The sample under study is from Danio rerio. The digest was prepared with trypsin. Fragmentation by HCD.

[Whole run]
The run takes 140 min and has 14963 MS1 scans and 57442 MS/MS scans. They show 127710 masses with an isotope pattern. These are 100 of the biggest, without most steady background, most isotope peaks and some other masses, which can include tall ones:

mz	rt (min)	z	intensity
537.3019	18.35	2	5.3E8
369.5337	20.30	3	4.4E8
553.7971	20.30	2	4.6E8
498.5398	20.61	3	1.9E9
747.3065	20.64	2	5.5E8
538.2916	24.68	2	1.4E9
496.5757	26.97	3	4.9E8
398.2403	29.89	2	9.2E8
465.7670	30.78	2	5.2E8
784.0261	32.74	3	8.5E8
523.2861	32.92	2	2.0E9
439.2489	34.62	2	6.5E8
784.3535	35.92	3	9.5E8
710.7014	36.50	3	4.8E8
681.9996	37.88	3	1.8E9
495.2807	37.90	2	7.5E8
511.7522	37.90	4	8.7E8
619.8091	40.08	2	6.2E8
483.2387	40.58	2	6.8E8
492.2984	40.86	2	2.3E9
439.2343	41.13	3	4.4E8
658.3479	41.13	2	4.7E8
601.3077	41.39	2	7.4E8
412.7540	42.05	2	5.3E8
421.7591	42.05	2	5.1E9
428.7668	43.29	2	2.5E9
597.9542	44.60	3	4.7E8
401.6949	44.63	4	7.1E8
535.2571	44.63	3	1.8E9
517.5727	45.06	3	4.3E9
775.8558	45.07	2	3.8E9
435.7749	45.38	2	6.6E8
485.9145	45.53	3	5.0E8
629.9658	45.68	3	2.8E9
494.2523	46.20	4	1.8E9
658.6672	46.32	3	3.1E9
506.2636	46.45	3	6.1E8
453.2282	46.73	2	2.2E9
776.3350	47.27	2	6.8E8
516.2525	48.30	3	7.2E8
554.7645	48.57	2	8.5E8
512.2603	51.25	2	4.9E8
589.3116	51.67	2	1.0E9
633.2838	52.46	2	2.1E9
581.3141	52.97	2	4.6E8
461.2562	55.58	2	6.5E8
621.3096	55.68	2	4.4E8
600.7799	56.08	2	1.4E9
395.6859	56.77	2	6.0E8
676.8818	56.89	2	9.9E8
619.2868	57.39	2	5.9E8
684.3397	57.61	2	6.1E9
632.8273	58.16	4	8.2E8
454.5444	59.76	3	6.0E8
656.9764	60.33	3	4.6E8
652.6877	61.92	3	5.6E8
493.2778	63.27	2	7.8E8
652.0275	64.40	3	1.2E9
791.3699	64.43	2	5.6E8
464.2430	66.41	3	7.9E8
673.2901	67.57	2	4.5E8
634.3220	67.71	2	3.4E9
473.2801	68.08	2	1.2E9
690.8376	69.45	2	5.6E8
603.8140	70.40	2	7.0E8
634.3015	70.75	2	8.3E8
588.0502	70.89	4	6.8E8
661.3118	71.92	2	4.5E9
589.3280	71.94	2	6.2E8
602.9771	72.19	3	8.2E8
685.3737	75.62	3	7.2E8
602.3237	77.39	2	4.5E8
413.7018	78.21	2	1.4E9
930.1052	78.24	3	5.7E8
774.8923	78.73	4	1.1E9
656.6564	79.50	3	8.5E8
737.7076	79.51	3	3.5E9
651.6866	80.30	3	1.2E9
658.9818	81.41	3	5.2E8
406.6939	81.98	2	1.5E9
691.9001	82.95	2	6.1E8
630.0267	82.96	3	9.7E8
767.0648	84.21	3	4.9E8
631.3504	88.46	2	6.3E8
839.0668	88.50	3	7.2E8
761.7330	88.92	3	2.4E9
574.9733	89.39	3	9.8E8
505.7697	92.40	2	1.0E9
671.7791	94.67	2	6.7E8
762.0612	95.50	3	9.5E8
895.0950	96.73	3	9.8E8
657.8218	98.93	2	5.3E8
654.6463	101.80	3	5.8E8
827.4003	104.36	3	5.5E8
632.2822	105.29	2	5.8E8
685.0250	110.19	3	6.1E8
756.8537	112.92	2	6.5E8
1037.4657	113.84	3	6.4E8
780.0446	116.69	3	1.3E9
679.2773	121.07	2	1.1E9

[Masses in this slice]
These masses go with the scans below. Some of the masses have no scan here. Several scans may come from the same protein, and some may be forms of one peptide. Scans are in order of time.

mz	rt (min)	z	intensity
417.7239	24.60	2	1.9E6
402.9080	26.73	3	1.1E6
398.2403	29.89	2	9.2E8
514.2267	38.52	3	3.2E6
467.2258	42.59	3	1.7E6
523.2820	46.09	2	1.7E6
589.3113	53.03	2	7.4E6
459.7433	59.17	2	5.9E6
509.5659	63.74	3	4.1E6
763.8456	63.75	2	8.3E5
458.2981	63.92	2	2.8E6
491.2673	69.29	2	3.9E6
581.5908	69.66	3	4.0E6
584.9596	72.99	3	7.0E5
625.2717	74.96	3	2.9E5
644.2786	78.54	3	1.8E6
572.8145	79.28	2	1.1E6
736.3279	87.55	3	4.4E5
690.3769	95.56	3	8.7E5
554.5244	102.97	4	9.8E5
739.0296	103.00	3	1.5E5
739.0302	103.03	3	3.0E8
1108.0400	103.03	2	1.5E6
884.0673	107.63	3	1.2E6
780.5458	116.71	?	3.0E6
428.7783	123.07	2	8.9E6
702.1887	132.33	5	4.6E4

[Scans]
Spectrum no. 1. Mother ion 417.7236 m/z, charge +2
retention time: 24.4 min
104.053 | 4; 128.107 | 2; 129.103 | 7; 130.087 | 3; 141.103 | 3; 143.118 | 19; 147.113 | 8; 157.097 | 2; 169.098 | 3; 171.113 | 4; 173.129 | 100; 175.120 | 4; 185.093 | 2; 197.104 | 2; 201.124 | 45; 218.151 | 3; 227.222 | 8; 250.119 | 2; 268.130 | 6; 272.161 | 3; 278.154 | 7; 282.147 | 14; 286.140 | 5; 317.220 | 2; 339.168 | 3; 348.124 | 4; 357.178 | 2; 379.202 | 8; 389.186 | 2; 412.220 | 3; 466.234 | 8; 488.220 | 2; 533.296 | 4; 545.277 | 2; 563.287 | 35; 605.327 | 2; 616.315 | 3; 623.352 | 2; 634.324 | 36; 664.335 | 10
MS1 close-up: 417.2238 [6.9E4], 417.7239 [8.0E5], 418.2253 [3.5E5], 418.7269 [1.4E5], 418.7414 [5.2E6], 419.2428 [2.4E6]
Rank 1: SLAPSTMK
How sure: firm, 99%
Also possible: -
Explained peaks:
173.13  a2
201.12  b2
634.32  y6
563.29  y5
282.15  y5++
147.11  y1
466.23  y4
379.20  y3
129.10  y1-H2O
278.15  y2
268.13  int(PST-H2O)
286.14  int(PST)
104.05  M immonium
616.32  y6-H2O
141.10  int(AP-CO)
130.09  y1-NH3
272.16  b3
169.10  int(AP)
357.18  int(APST)
157.10  int(PS-CO)
185.09  int(PS)
545.28  y5-H2O

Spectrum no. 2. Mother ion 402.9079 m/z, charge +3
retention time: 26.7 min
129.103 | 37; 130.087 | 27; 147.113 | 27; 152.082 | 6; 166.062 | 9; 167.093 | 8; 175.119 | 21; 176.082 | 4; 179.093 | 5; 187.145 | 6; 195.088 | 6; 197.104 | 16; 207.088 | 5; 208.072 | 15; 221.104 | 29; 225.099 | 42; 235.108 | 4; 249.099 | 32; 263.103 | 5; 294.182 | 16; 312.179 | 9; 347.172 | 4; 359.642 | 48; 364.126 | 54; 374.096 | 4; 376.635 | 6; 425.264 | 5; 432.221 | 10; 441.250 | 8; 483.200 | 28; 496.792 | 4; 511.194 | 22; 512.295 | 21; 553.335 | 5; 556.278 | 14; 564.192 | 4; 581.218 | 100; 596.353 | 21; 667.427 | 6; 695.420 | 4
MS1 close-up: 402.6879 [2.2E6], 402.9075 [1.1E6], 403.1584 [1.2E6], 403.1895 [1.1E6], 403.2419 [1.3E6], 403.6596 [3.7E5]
Rank 1: TLRPAGVSLHR
How sure: good, 90%
Also possible: -
Explained peaks:
175.12  y1
596.35  b6
512.30  y4
312.18  y2
187.15  a2
667.43  a7
425.26  y3
553.34  y10++
496.79  y9++
695.42  b7

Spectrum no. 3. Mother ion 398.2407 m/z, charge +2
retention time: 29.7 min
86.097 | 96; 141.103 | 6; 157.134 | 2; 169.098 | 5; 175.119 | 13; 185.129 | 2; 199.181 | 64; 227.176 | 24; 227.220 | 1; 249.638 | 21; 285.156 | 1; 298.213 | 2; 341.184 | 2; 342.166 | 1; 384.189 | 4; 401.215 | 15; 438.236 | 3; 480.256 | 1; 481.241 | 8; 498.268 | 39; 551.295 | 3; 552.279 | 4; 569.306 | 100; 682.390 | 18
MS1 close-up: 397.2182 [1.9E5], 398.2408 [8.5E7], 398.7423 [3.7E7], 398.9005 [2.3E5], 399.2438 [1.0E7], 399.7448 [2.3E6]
Rank 1: IIAPPER
How sure: firm, 99%
Also possible: -
Explained peaks:
569.31  y5
86.10  L/I immonium
199.18  a2
498.27  y4
227.18  b2
249.64  y4++
682.39  y6
401.22  y3
175.12  y1
481.24  y4-NH3
141.10  int(AP-CO)
169.10  int(AP)
552.28  y5-NH3
384.19  y3-NH3
551.30  y5-H2O
157.13  int(IA-CO)
298.21  b3
185.13  int(IA)
480.26  y4-H2O
285.16  y5++

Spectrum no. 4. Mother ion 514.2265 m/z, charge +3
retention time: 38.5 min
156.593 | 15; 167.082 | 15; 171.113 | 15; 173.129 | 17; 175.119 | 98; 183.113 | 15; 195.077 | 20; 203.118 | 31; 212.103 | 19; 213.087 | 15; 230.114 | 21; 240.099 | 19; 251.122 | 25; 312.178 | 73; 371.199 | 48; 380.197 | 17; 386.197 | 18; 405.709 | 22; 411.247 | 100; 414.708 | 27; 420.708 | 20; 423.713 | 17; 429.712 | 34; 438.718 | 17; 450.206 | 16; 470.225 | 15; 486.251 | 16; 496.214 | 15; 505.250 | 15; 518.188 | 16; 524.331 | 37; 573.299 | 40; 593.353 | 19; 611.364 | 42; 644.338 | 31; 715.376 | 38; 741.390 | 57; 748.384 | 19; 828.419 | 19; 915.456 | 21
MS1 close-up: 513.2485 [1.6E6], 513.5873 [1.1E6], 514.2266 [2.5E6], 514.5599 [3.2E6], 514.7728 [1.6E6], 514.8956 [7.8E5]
Rank 1: QEYDESGPSIVHR with an aluminium ion in place of three protons (+23.958 Da) (unlocalised)
How sure: tentative, 40%
Also possible: -
Explained peaks:
411.25  y3
175.12  y1
312.18  y2
611.36  y5
524.33  y4
230.11  a2
593.35  y5-H2O
240.10  b2-H2O
156.59  y2++

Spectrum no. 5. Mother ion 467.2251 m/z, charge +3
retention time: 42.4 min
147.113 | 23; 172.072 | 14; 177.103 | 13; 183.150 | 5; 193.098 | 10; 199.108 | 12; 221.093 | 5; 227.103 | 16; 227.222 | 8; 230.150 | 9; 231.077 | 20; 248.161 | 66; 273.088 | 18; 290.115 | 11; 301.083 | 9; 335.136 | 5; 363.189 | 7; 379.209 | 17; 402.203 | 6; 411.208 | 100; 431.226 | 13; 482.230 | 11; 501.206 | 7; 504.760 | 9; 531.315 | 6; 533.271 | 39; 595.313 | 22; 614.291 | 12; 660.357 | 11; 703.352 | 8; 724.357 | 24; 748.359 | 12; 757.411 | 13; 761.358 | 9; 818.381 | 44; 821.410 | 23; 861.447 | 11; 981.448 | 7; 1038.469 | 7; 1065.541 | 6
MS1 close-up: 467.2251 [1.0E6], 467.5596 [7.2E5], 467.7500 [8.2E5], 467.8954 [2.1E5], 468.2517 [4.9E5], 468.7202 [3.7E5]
Rank 1: none found

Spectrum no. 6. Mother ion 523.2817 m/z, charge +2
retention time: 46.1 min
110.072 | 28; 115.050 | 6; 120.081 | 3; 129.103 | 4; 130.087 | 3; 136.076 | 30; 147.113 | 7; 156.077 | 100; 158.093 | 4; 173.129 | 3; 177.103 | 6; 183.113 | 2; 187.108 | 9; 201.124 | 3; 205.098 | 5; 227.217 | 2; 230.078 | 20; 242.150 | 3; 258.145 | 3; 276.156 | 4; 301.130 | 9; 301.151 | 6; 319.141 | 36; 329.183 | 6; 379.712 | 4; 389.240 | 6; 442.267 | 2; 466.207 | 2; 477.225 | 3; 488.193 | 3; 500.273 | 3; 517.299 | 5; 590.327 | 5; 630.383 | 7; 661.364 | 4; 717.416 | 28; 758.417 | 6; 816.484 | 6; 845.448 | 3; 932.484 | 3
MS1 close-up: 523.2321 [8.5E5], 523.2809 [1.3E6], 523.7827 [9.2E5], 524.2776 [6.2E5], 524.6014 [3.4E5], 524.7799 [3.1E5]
Rank 1: GGDVSLQLEK
How sure: firm, 99%
Also possible: -
Explained peaks:
717.42  y6
230.08  b3
147.11  y1
630.38  y5
115.05  b2
389.24  y3
329.18  int(SLQ)
816.48  y7
517.30  y4
129.10  y1-H2O
276.16  y2
500.27  y4-NH3
258.15  y2-H2O
130.09  y1-NH3
442.27  int(SLQL)

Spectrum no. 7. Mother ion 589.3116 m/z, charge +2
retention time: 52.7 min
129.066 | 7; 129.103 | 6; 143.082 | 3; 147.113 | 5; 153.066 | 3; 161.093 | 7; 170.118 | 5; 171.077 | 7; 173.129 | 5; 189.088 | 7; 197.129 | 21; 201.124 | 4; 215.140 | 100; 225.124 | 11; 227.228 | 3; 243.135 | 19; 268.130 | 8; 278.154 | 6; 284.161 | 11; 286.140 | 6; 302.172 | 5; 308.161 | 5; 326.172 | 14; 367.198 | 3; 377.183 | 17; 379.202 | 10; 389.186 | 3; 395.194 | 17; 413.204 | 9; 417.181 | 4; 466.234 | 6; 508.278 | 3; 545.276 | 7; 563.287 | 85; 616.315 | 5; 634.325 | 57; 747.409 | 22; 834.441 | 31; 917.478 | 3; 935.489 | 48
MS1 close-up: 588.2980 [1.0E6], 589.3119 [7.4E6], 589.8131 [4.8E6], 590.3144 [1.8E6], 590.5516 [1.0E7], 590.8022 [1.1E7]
Compared with scan 1, this peptide measures about 343.18 Da heavier. Recurring here: scan 1's y1, y2, y3, y4, y5 and y6.
Rank 1: EITSLAPSTMK
How sure: firm, 99%
Also possible: -
Explained peaks:
215.14  a2
563.29  y5
634.33  y6
935.49  y9
834.44  y8
747.41  y7
243.14  b2
326.17  b3-H2O
225.12  b2-H2O
284.16  int(ITS-H2O)
379.20  y3
413.20  b4-H2O
268.13  int(PST-H2O)
171.08  int(TS-H2O)
189.09  int(TS)
161.09  int(TS-CO)
545.28  y5-H2O
286.14  int(PST)
466.23  y4
278.15  y2
129.10  y1-H2O
302.17  int(ITS)
147.11  y1
173.13  int(SL-CO)
616.32  y6-H2O
201.12  int(SL)
417.18  int(PSTM)
917.48  y9-H2O

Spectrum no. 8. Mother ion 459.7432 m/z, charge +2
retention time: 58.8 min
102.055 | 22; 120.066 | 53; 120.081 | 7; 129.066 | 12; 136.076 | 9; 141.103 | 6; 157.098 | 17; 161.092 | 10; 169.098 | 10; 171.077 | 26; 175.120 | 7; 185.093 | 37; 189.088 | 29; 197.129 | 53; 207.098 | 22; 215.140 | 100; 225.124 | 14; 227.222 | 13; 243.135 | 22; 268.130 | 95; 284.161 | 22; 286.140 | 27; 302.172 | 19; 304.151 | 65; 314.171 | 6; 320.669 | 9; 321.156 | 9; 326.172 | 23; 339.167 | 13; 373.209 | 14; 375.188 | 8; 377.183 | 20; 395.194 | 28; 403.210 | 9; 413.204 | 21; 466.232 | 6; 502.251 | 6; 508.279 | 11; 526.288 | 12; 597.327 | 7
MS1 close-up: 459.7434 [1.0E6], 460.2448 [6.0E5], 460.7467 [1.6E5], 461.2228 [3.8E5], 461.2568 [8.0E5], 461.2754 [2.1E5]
Against scan 7, the neutral mass is about 259.14 Da lighter. Shared peaks include scan 7's b2. Shifted by that mass: scan 7's y3 to 120.07 (y1 here), y4 to 207.10 (y2 here), y5 to 304.15 (y3 here), y6 to 375.19 (y4 here).
Rank 1: EITSLAPST
How sure: firm, 99%
Also possible: -
Explained peaks:
215.14  a2
304.15  y3
120.07  y1
185.09  int(PS)
189.09  y2-H2O
286.14  y3-H2O
326.17  b3-H2O
284.16  int(ITS-H2O)
243.14  b2
102.06  a1
207.10  y2
413.20  b4-H2O
302.17  int(ITS)
157.10  int(PS-CO)
225.12  b2-H2O
373.21  int(TSLA)
526.29  b5-H2O
169.10  int(AP)
375.19  y4
597.33  b6-H2O
141.10  int(AP-CO)

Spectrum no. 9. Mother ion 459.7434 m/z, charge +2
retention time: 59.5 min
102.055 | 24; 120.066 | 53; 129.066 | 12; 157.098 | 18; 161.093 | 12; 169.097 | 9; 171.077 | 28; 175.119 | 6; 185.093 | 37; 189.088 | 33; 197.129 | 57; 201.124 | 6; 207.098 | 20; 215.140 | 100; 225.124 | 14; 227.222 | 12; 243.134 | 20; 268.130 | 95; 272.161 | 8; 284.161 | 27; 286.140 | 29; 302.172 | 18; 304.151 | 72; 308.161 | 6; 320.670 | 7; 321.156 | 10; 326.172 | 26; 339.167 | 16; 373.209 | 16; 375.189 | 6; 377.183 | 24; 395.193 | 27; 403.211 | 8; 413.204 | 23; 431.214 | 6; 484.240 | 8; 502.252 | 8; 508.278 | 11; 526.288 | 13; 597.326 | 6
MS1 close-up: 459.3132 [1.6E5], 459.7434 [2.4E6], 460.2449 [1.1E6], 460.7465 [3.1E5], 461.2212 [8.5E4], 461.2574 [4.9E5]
The same precursor as scan 8. Recurring here: that scan's b2, y1, y2, y3 and y4.
Rank 1: EITSLAPST
How sure: firm, 99%
Also possible: -
Explained peaks:
215.14  a2
304.15  y3
120.07  y1
185.09  int(PS)
189.09  y2-H2O
286.14  y3-H2O
284.16  int(ITS-H2O)
326.17  b3-H2O
102.06  a1
413.20  b4-H2O
207.10  y2
243.13  b2
157.10  int(PS-CO)
302.17  int(ITS)
373.21  int(TSLA)
225.12  b2-H2O
526.29  b5-H2O
169.10  int(AP)
272.16  int(SLA)
201.12  int(SL)
597.33  b6-H2O
431.21  b4
375.19  y4

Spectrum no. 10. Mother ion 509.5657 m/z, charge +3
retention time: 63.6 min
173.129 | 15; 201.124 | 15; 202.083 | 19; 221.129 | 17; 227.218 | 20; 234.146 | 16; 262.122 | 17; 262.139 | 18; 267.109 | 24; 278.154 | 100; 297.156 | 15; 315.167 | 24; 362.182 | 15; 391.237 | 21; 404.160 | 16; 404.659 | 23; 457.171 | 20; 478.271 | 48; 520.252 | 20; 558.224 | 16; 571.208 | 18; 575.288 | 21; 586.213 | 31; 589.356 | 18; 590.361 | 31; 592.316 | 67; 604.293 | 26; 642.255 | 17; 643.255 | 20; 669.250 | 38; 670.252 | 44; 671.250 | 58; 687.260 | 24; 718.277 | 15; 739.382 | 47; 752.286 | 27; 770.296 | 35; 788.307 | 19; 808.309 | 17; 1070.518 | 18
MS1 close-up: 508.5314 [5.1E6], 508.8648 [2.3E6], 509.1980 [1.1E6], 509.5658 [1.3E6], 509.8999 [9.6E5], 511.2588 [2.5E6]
Rank 1: C[+45.9877]GIHETTFNSIMK
How sure: good, 90%
Also possible: -
Explained peaks:
278.15  y2
592.32  y5
478.27  y4
739.38  y6
669.25  b6-H2O
770.30  b7-H2O
586.21  b5
604.29  y10++
315.17  int(NSI)
267.11  int(HE)
687.26  b6
575.29  y5-NH3
391.24  y3
457.17  b4
202.08  int(NS)
788.31  b7
1070.52  y9
201.12  int(SI)
173.13  int(SI-CO)
297.16  int(NSI-H2O)

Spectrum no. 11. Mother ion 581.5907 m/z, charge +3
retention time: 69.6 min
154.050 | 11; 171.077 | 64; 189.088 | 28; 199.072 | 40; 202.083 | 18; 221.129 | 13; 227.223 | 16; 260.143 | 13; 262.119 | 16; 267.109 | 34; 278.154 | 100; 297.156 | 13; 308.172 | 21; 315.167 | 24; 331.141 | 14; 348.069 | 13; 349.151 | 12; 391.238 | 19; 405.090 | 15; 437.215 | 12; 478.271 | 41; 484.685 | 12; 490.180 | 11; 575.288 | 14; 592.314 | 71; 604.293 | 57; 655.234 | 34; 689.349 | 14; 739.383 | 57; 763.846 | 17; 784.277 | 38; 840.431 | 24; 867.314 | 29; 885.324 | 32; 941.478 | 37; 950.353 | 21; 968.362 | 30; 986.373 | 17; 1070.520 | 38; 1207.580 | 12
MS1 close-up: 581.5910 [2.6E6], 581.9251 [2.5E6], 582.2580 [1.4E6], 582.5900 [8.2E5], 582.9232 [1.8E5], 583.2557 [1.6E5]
Against scan 10, the neutral mass is about 216.08 Da heavier. Shared peaks include that scan's y2, y3, y4, y5, y6, y9 and y10++.
Rank 1: ESC[+45.9877]GIHETTFNSIMK
How sure: good, 90%
Also possible: -
Explained peaks:
278.15  y2
592.31  y5
739.38  y6
604.29  y10++
478.27  y4
199.07  b2-H2O
1070.52  y9
784.28  b7-H2O
941.48  y8
267.11  int(HE)
655.23  b6-H2O
885.32  b8-H2O
189.09  a2
840.43  y7
315.17  int(NSI)
308.17  int(GIH)
391.24  y3
202.08  int(NS)
763.85  y13++
986.37  b9-H2O
262.12  int(FN)
405.09  b4-H2O
331.14  int(FNS-H2O)
575.29  y5-NH3
689.35  y12++
260.14  y2-H2O
297.16  int(NSI-H2O)
348.07  b3-H2O
1207.58  y10
349.15  int(FNS)
437.22  int(GIHE)

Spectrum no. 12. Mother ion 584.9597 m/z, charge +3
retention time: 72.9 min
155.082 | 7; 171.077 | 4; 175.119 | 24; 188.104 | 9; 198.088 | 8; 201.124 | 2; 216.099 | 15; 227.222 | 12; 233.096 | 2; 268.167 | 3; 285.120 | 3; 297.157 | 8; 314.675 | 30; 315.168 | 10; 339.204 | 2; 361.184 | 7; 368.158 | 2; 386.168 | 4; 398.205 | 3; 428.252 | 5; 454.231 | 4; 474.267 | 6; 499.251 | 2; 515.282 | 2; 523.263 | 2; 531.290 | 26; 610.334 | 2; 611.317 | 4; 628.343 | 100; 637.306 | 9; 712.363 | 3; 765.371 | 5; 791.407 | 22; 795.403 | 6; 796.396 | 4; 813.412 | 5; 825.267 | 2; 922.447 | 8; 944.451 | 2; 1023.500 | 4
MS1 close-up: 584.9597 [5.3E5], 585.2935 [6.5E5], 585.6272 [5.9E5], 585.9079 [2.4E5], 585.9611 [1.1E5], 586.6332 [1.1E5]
Rank 1: NTVLSGGTTMYPGIADR
How sure: firm, 99%
Also possible: -
Explained peaks:
628.34  y6
314.68  y6++
531.29  y5
175.12  y1
791.41  y7
216.10  b2
315.17  b3
188.10  a2
198.09  b2-H2O
297.16  b3-H2O
922.45  y8
155.08  int(PG)
361.18  y3
474.27  y4
813.41  b9-H2O
428.25  b4
611.32  b7-H2O
1023.50  y9
454.23  int(PGIAD)
268.17  int(PGI)
712.36  b8-H2O
339.20  int(PGIA)
610.33  y6-H2O
515.28  b5
201.12  int(TV)
944.45  b10-H2O
233.10  int(TM)

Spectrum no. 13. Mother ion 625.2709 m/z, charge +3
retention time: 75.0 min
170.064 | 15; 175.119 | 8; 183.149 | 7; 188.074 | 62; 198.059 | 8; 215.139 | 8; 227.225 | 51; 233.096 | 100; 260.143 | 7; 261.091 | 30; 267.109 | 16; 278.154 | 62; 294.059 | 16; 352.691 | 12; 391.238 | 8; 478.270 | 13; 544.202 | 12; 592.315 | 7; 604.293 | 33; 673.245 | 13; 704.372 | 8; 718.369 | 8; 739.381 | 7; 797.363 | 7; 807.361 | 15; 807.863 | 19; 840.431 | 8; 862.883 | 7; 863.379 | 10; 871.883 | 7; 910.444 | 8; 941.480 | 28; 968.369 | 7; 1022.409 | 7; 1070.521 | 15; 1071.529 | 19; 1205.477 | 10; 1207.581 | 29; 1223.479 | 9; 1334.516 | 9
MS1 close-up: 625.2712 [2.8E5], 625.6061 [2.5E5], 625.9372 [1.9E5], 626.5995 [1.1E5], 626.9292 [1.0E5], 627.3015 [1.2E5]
Against scan 11, this peptide measures about 131.04 Da heavier. The peaks in common include that scan's y4, y5, y6, y7, y8, y9, y10 and y10++.
Rank 1: MESC[+45.9877]GIHETTFNSIMK
How sure: good, 90%
Also possible: -
Explained peaks:
233.10  a2
278.15  y2
604.29  y10++
261.09  b2
1207.58  y10
941.48  y8
807.86  y14++ iso1
1071.53  y9 iso1
267.11  int(HE)
294.06  int(SC[+45.9877]G)
1070.52  y9
807.36  y14++
478.27  y4
863.38  y15-H2O++ iso1
391.24  y3
840.43  y7
260.14  y2-H2O
871.88  y15++
862.88  y15-H2O++
739.38  y6
592.32  y5

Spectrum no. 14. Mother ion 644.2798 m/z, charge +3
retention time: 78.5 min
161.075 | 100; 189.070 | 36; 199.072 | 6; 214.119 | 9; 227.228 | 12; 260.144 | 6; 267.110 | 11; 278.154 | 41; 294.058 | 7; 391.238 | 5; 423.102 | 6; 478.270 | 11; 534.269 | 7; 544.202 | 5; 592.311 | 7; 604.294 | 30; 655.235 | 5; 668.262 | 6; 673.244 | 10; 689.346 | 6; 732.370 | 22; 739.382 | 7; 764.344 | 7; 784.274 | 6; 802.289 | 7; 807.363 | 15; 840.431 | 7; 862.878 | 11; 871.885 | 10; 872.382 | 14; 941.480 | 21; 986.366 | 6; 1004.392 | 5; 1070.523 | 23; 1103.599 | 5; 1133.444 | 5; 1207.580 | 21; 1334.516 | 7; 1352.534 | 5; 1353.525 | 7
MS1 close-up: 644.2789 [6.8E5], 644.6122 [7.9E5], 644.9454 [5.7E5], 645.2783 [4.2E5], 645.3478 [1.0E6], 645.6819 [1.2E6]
Relative to scan 13, the neutral mass is about 57.03 Da heavier. Recurring here: that scan's y6, y7, y8, y9, y10, y10++, y14++ and y15++.
Rank 1: GMESC[+45.9877]GIHETTFNSIMK
How sure: good, 90%
Also possible: -
Explained peaks:
161.08  a2
278.15  y2
189.07  b2
604.29  y10++
1070.52  y9
1207.58  y10
941.48  y8
807.36  y14++
872.38  y15++ iso1
478.27  y4
862.88  y15-H2O++
267.11  int(HE)
871.89  y15++
294.06  int(SC[+45.9877]G)
592.31  y5
840.43  y7
739.38  y6
689.35  y12++
260.14  y2-H2O
423.10  int(ESC[+45.9877]G)
391.24  y3

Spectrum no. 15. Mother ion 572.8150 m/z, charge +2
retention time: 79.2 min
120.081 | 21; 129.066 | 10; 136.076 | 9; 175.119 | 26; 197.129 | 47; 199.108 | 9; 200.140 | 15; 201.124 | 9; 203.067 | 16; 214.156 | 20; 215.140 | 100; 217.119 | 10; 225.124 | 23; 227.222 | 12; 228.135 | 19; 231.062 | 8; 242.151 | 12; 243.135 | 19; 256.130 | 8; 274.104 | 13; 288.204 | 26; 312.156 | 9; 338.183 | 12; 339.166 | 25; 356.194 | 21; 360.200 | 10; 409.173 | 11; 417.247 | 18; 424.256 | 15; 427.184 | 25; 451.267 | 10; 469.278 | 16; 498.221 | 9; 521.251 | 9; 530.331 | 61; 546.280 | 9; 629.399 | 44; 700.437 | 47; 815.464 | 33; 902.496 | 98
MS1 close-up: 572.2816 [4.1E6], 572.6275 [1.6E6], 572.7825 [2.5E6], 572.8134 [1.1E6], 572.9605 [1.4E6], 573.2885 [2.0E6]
Rank 1: ELSDAVLELR
How sure: firm, 99%
Also possible: -
Explained peaks:
215.14  a2
902.50  y8
530.33  y4
700.44  y6
629.40  y5
815.46  y7
175.12  y1
288.20  y2
427.18  b4-H2O
225.12  b2-H2O
243.14  b2
417.25  y3
203.07  int(SD)
274.10  int(SDA)
201.12  int(LS)
498.22  b5-H2O
312.16  b3-H2O

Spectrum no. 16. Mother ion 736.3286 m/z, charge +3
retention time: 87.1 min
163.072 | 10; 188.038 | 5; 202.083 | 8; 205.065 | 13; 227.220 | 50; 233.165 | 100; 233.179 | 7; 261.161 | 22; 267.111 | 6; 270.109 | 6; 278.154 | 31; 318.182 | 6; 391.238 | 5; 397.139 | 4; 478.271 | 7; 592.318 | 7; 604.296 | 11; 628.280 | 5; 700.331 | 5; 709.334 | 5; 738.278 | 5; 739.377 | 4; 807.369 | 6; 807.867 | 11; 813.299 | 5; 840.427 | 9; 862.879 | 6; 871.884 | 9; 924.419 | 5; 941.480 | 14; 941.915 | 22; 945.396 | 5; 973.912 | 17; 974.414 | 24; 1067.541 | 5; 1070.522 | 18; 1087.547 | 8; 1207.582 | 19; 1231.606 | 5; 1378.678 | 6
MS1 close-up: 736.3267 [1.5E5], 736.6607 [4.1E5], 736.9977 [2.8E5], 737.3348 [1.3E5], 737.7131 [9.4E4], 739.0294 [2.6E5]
Relative to scan 14, this peptide measures about 276.15 Da heavier. Shared peaks include scan 14's y6, y7, y8, y9, y10, y10++, y14++ and y15++.
Rank 1: FLGM[+15.9949]ESC[+45.9877]GIHETTFNSIMK
How sure: good, 90%
Also possible: -
Explained peaks:
233.17  a2
278.15  y2
974.41  y17++ iso1
941.92  y17-CH4SO++
261.16  b2
1207.58  y10
1070.52  y9
973.91  y17++
941.48  y8
205.07  int(GM[+15.9949])
807.87  y14++ iso1
604.30  y10++
840.43  y7
871.88  y15++
202.08  int(NS)
478.27  y4
592.32  y5
862.88  y15-H2O++
807.37  y14++
318.18  b3
267.11  int(HE)
945.40  y16++
391.24  y3
739.38  y6

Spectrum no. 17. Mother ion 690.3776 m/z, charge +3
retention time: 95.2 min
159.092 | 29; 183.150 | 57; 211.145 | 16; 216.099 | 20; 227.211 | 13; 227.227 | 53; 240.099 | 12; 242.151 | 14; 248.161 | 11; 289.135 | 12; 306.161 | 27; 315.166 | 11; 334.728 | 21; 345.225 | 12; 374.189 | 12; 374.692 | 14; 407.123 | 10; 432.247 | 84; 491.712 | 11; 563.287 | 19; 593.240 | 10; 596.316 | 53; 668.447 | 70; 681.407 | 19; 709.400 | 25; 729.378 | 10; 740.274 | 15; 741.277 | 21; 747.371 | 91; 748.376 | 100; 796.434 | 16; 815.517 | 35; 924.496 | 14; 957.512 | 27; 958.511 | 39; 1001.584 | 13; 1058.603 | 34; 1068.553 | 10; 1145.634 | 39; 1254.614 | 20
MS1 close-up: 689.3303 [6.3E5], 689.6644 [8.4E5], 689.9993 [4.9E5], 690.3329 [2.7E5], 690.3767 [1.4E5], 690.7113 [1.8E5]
Rank 1: RDPLNISQSGGEFPLILGR
How sure: firm, 99%
Also possible: -
Explained peaks:
668.45  y6
596.32  b5
1145.63  y11
815.52  y7
1058.60  y10
709.40  b6
334.73  y6++
1254.61  b12
681.41  a6
563.29  b11++
796.43  b7
924.50  b8
1001.58  y9
345.23  y3
315.17  int(NIS)
1068.55  b10
Likely interfering peptide: WFGSDM(ox)LQQPLPSMPSTK/3 at m/z 689.33, with y2 248.16, y4 432.25, b5 593.24, b6 740.27, y7 747.37, y9 957.51

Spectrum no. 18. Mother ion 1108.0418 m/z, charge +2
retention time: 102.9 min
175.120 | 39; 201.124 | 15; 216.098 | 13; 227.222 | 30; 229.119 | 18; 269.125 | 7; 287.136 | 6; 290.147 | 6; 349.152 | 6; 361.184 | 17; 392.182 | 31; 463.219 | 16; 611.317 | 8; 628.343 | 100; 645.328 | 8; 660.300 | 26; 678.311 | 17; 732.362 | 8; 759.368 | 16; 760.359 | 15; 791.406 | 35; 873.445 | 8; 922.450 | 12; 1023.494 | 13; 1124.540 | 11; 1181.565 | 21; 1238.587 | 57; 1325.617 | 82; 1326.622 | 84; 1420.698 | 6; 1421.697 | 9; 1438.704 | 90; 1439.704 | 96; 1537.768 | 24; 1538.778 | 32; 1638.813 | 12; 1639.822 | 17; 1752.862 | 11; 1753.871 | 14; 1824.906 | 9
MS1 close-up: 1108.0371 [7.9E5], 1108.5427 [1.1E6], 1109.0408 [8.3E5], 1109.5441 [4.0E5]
Against scan 12, the neutral mass is about 462.21 Da heavier. Shared peaks include that scan's y1, y3, y6, y7, y8 and y9. Moved by the same mass: scan 12's b2 to 678.31 (b6 here).
Rank 1: DLYANTVLSGGTTMYPGIADR
How sure: firm, 99%
Also possible: -
Explained peaks:
628.34  y6
1439.70  y14 iso1
1438.70  y14
1326.62  y13 iso1
1325.62  y13
1238.59  y12
175.12  y1
791.41  y7
1538.78  y15 iso1
392.18  b3
660.30  b6-H2O
1537.77  y15
1181.57  y11
229.12  b2
1639.82  y16 iso1
678.31  b6
361.18  y3
463.22  b4
759.37  b7-H2O
760.36  b7-NH3
201.12  a2
1753.87  y17 iso1
1023.49  y9
216.10  int(NT)
1638.81  y16
922.45  y8
1752.86  y17
1124.54  y10
1421.70  y14-H2O iso1
873.45  b8-NH3
611.32  y6-NH3
269.13  int(ANT-H2O)
1420.70  y14-H2O
287.14  int(ANT)
349.15  int(YAN)
290.15  y2

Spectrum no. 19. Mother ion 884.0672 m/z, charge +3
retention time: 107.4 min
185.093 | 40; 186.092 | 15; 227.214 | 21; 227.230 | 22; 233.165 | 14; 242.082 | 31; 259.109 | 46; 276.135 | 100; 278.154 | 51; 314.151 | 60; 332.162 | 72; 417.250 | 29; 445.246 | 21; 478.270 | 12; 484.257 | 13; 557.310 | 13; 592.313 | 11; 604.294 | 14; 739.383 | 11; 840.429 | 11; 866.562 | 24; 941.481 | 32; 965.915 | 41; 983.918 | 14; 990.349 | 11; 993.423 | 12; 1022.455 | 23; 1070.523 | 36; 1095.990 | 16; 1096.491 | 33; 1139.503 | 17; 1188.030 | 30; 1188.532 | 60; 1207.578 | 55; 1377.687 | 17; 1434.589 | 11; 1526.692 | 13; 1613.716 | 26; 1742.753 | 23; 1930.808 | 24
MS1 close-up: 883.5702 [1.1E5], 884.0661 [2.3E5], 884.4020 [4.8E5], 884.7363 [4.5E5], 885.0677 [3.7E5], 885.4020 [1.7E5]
Relative to scan 14, the neutral mass is about 719.36 Da heavier. The peaks in common include that scan's y4, y5, y6, y7, y8, y9, y10 and y10++.
Rank 1: FQPSFLGMESC[+45.9877]GIHETTFNSIMK
How sure: good, 90%
Also possible: -
Explained peaks:
276.14  b2
332.16  int(PSF)
314.15  int(PSF-H2O)
1188.53  y21++ iso1
1207.58  y10
278.15  y2
259.11  b2-NH3
965.92  y17++
185.09  int(PS)
1070.52  y9
1096.49  y19++ iso1
941.48  y8
1188.03  y21++
1613.72  y14
1930.81  y17
1742.75  y15
1022.46  y18++
445.25  int(PSFL)
1139.50  y20++
1377.69  y12
1095.99  y19++
604.29  y10++
1526.69  y13
478.27  y4
840.43  y7
592.31  y5
739.38  y6

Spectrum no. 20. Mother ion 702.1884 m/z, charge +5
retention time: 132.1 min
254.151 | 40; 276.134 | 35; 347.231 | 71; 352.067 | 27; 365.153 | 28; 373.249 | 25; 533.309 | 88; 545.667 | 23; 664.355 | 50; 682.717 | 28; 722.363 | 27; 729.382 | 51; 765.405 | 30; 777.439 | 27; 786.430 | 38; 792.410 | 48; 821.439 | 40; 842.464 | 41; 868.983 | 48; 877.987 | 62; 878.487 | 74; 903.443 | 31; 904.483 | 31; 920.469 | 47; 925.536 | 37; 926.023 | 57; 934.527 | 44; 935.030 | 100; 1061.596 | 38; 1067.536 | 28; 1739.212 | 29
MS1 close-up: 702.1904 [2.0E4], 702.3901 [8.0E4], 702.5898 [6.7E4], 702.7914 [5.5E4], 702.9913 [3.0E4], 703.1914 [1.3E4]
Rank 1: IIAPPERKYSVWIGGSILASLSTFQQMWISK
How sure: good, 90%
Also possible: -
Explained peaks:
533.31  y4
878.49  b16++ iso1
347.23  y3
877.99  b16++
926.02  b17-NH3++
664.36  y5
868.98  b16-H2O++
792.41  y6
920.47  y7
934.53  b17++
1061.60  b20-NH3++
276.13  int(FQ)
903.44  y7-NH3
1067.54  y8

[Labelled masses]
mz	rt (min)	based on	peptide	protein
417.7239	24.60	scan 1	SLAPSTMK	actba (or a close relative)
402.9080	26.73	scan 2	TLRPAGVSLHR	a variant or close relative of Uncharacterized protein LOC100332077 isoform 1 precursor (A0AB13A9L4)
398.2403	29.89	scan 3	IIAPPER	actba (or a close relative)
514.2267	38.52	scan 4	QEYDESGPSIVHR with an aluminium ion in place of three protons (+23.958 Da) (unlocalised) (only a guess)	actba (or a close relative), if the peptide is right
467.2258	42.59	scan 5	unassigned	-
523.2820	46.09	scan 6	GGDVSLQLEK	Uncharacterized protein LOC100332077 isoform 1 precursor (A0AB13A9L4)
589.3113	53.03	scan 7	EITSLAPSTMK	actba (or a close relative)
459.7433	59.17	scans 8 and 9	EITSLAPST	actba (or a close relative)
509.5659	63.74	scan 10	C[+45.9877]GIHETTFNSIMK	actba (or a close relative)
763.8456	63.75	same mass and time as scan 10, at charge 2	C[+45.9877]GIHETTFNSIMK	actba (or a close relative)
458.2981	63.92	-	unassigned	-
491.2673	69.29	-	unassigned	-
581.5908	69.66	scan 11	ESC[+45.9877]GIHETTFNSIMK	actba (or a close relative)
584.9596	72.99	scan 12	NTVLSGGTTMYPGIADR	actba (or a close relative)
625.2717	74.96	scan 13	MESC[+45.9877]GIHETTFNSIMK	actba (or a close relative)
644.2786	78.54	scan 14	GMESC[+45.9877]GIHETTFNSIMK	actba (or a close relative)
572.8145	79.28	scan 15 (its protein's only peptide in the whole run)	ELSDAVLELR	macroh2a1 (rests on one peptide)
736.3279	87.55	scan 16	FLGM[+15.9949]ESC[+45.9877]GIHETTFNSIMK	actba (or a close relative)
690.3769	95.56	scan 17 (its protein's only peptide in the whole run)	RDPLNISQSGGEFPLILGR	rtn4ip1 (rests on one peptide)
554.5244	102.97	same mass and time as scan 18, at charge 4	DLYANTVLSGGTTMYPGIADR	actba (or a close relative)
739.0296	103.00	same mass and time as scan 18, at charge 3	DLYANTVLSGGTTMYPGIADR	actba (or a close relative)
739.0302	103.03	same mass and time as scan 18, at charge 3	DLYANTVLSGGTTMYPGIADR	actba (or a close relative)
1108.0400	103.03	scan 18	DLYANTVLSGGTTMYPGIADR	actba (or a close relative)
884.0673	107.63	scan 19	FQPSFLGMESC[+45.9877]GIHETTFNSIMK	actba (or a close relative)
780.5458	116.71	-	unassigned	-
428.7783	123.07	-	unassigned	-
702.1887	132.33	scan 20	IIAPPERKYSVWIGGSILASLSTFQQMWISK	actba (or a close relative)

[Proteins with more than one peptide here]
- Scans 1, 3, 7, 8, 9, 10, 11, 12, 13, 14, 16, 18, 19 and 20: 13 peptides of Actin, cytoplasmic 1 (actba, Q7ZVI7). These scans cover residues 262-284, 292-312, 316-326 and 329-359 of its 375 residues. Each could also come from a close relative. Scan 4 may belong here too.
- Scans 2 and 6: 2 peptides of Uncharacterized protein LOC100332077 isoform 1 precursor (cabz01076234.2, A0AB13A9L4) or of its close relatives.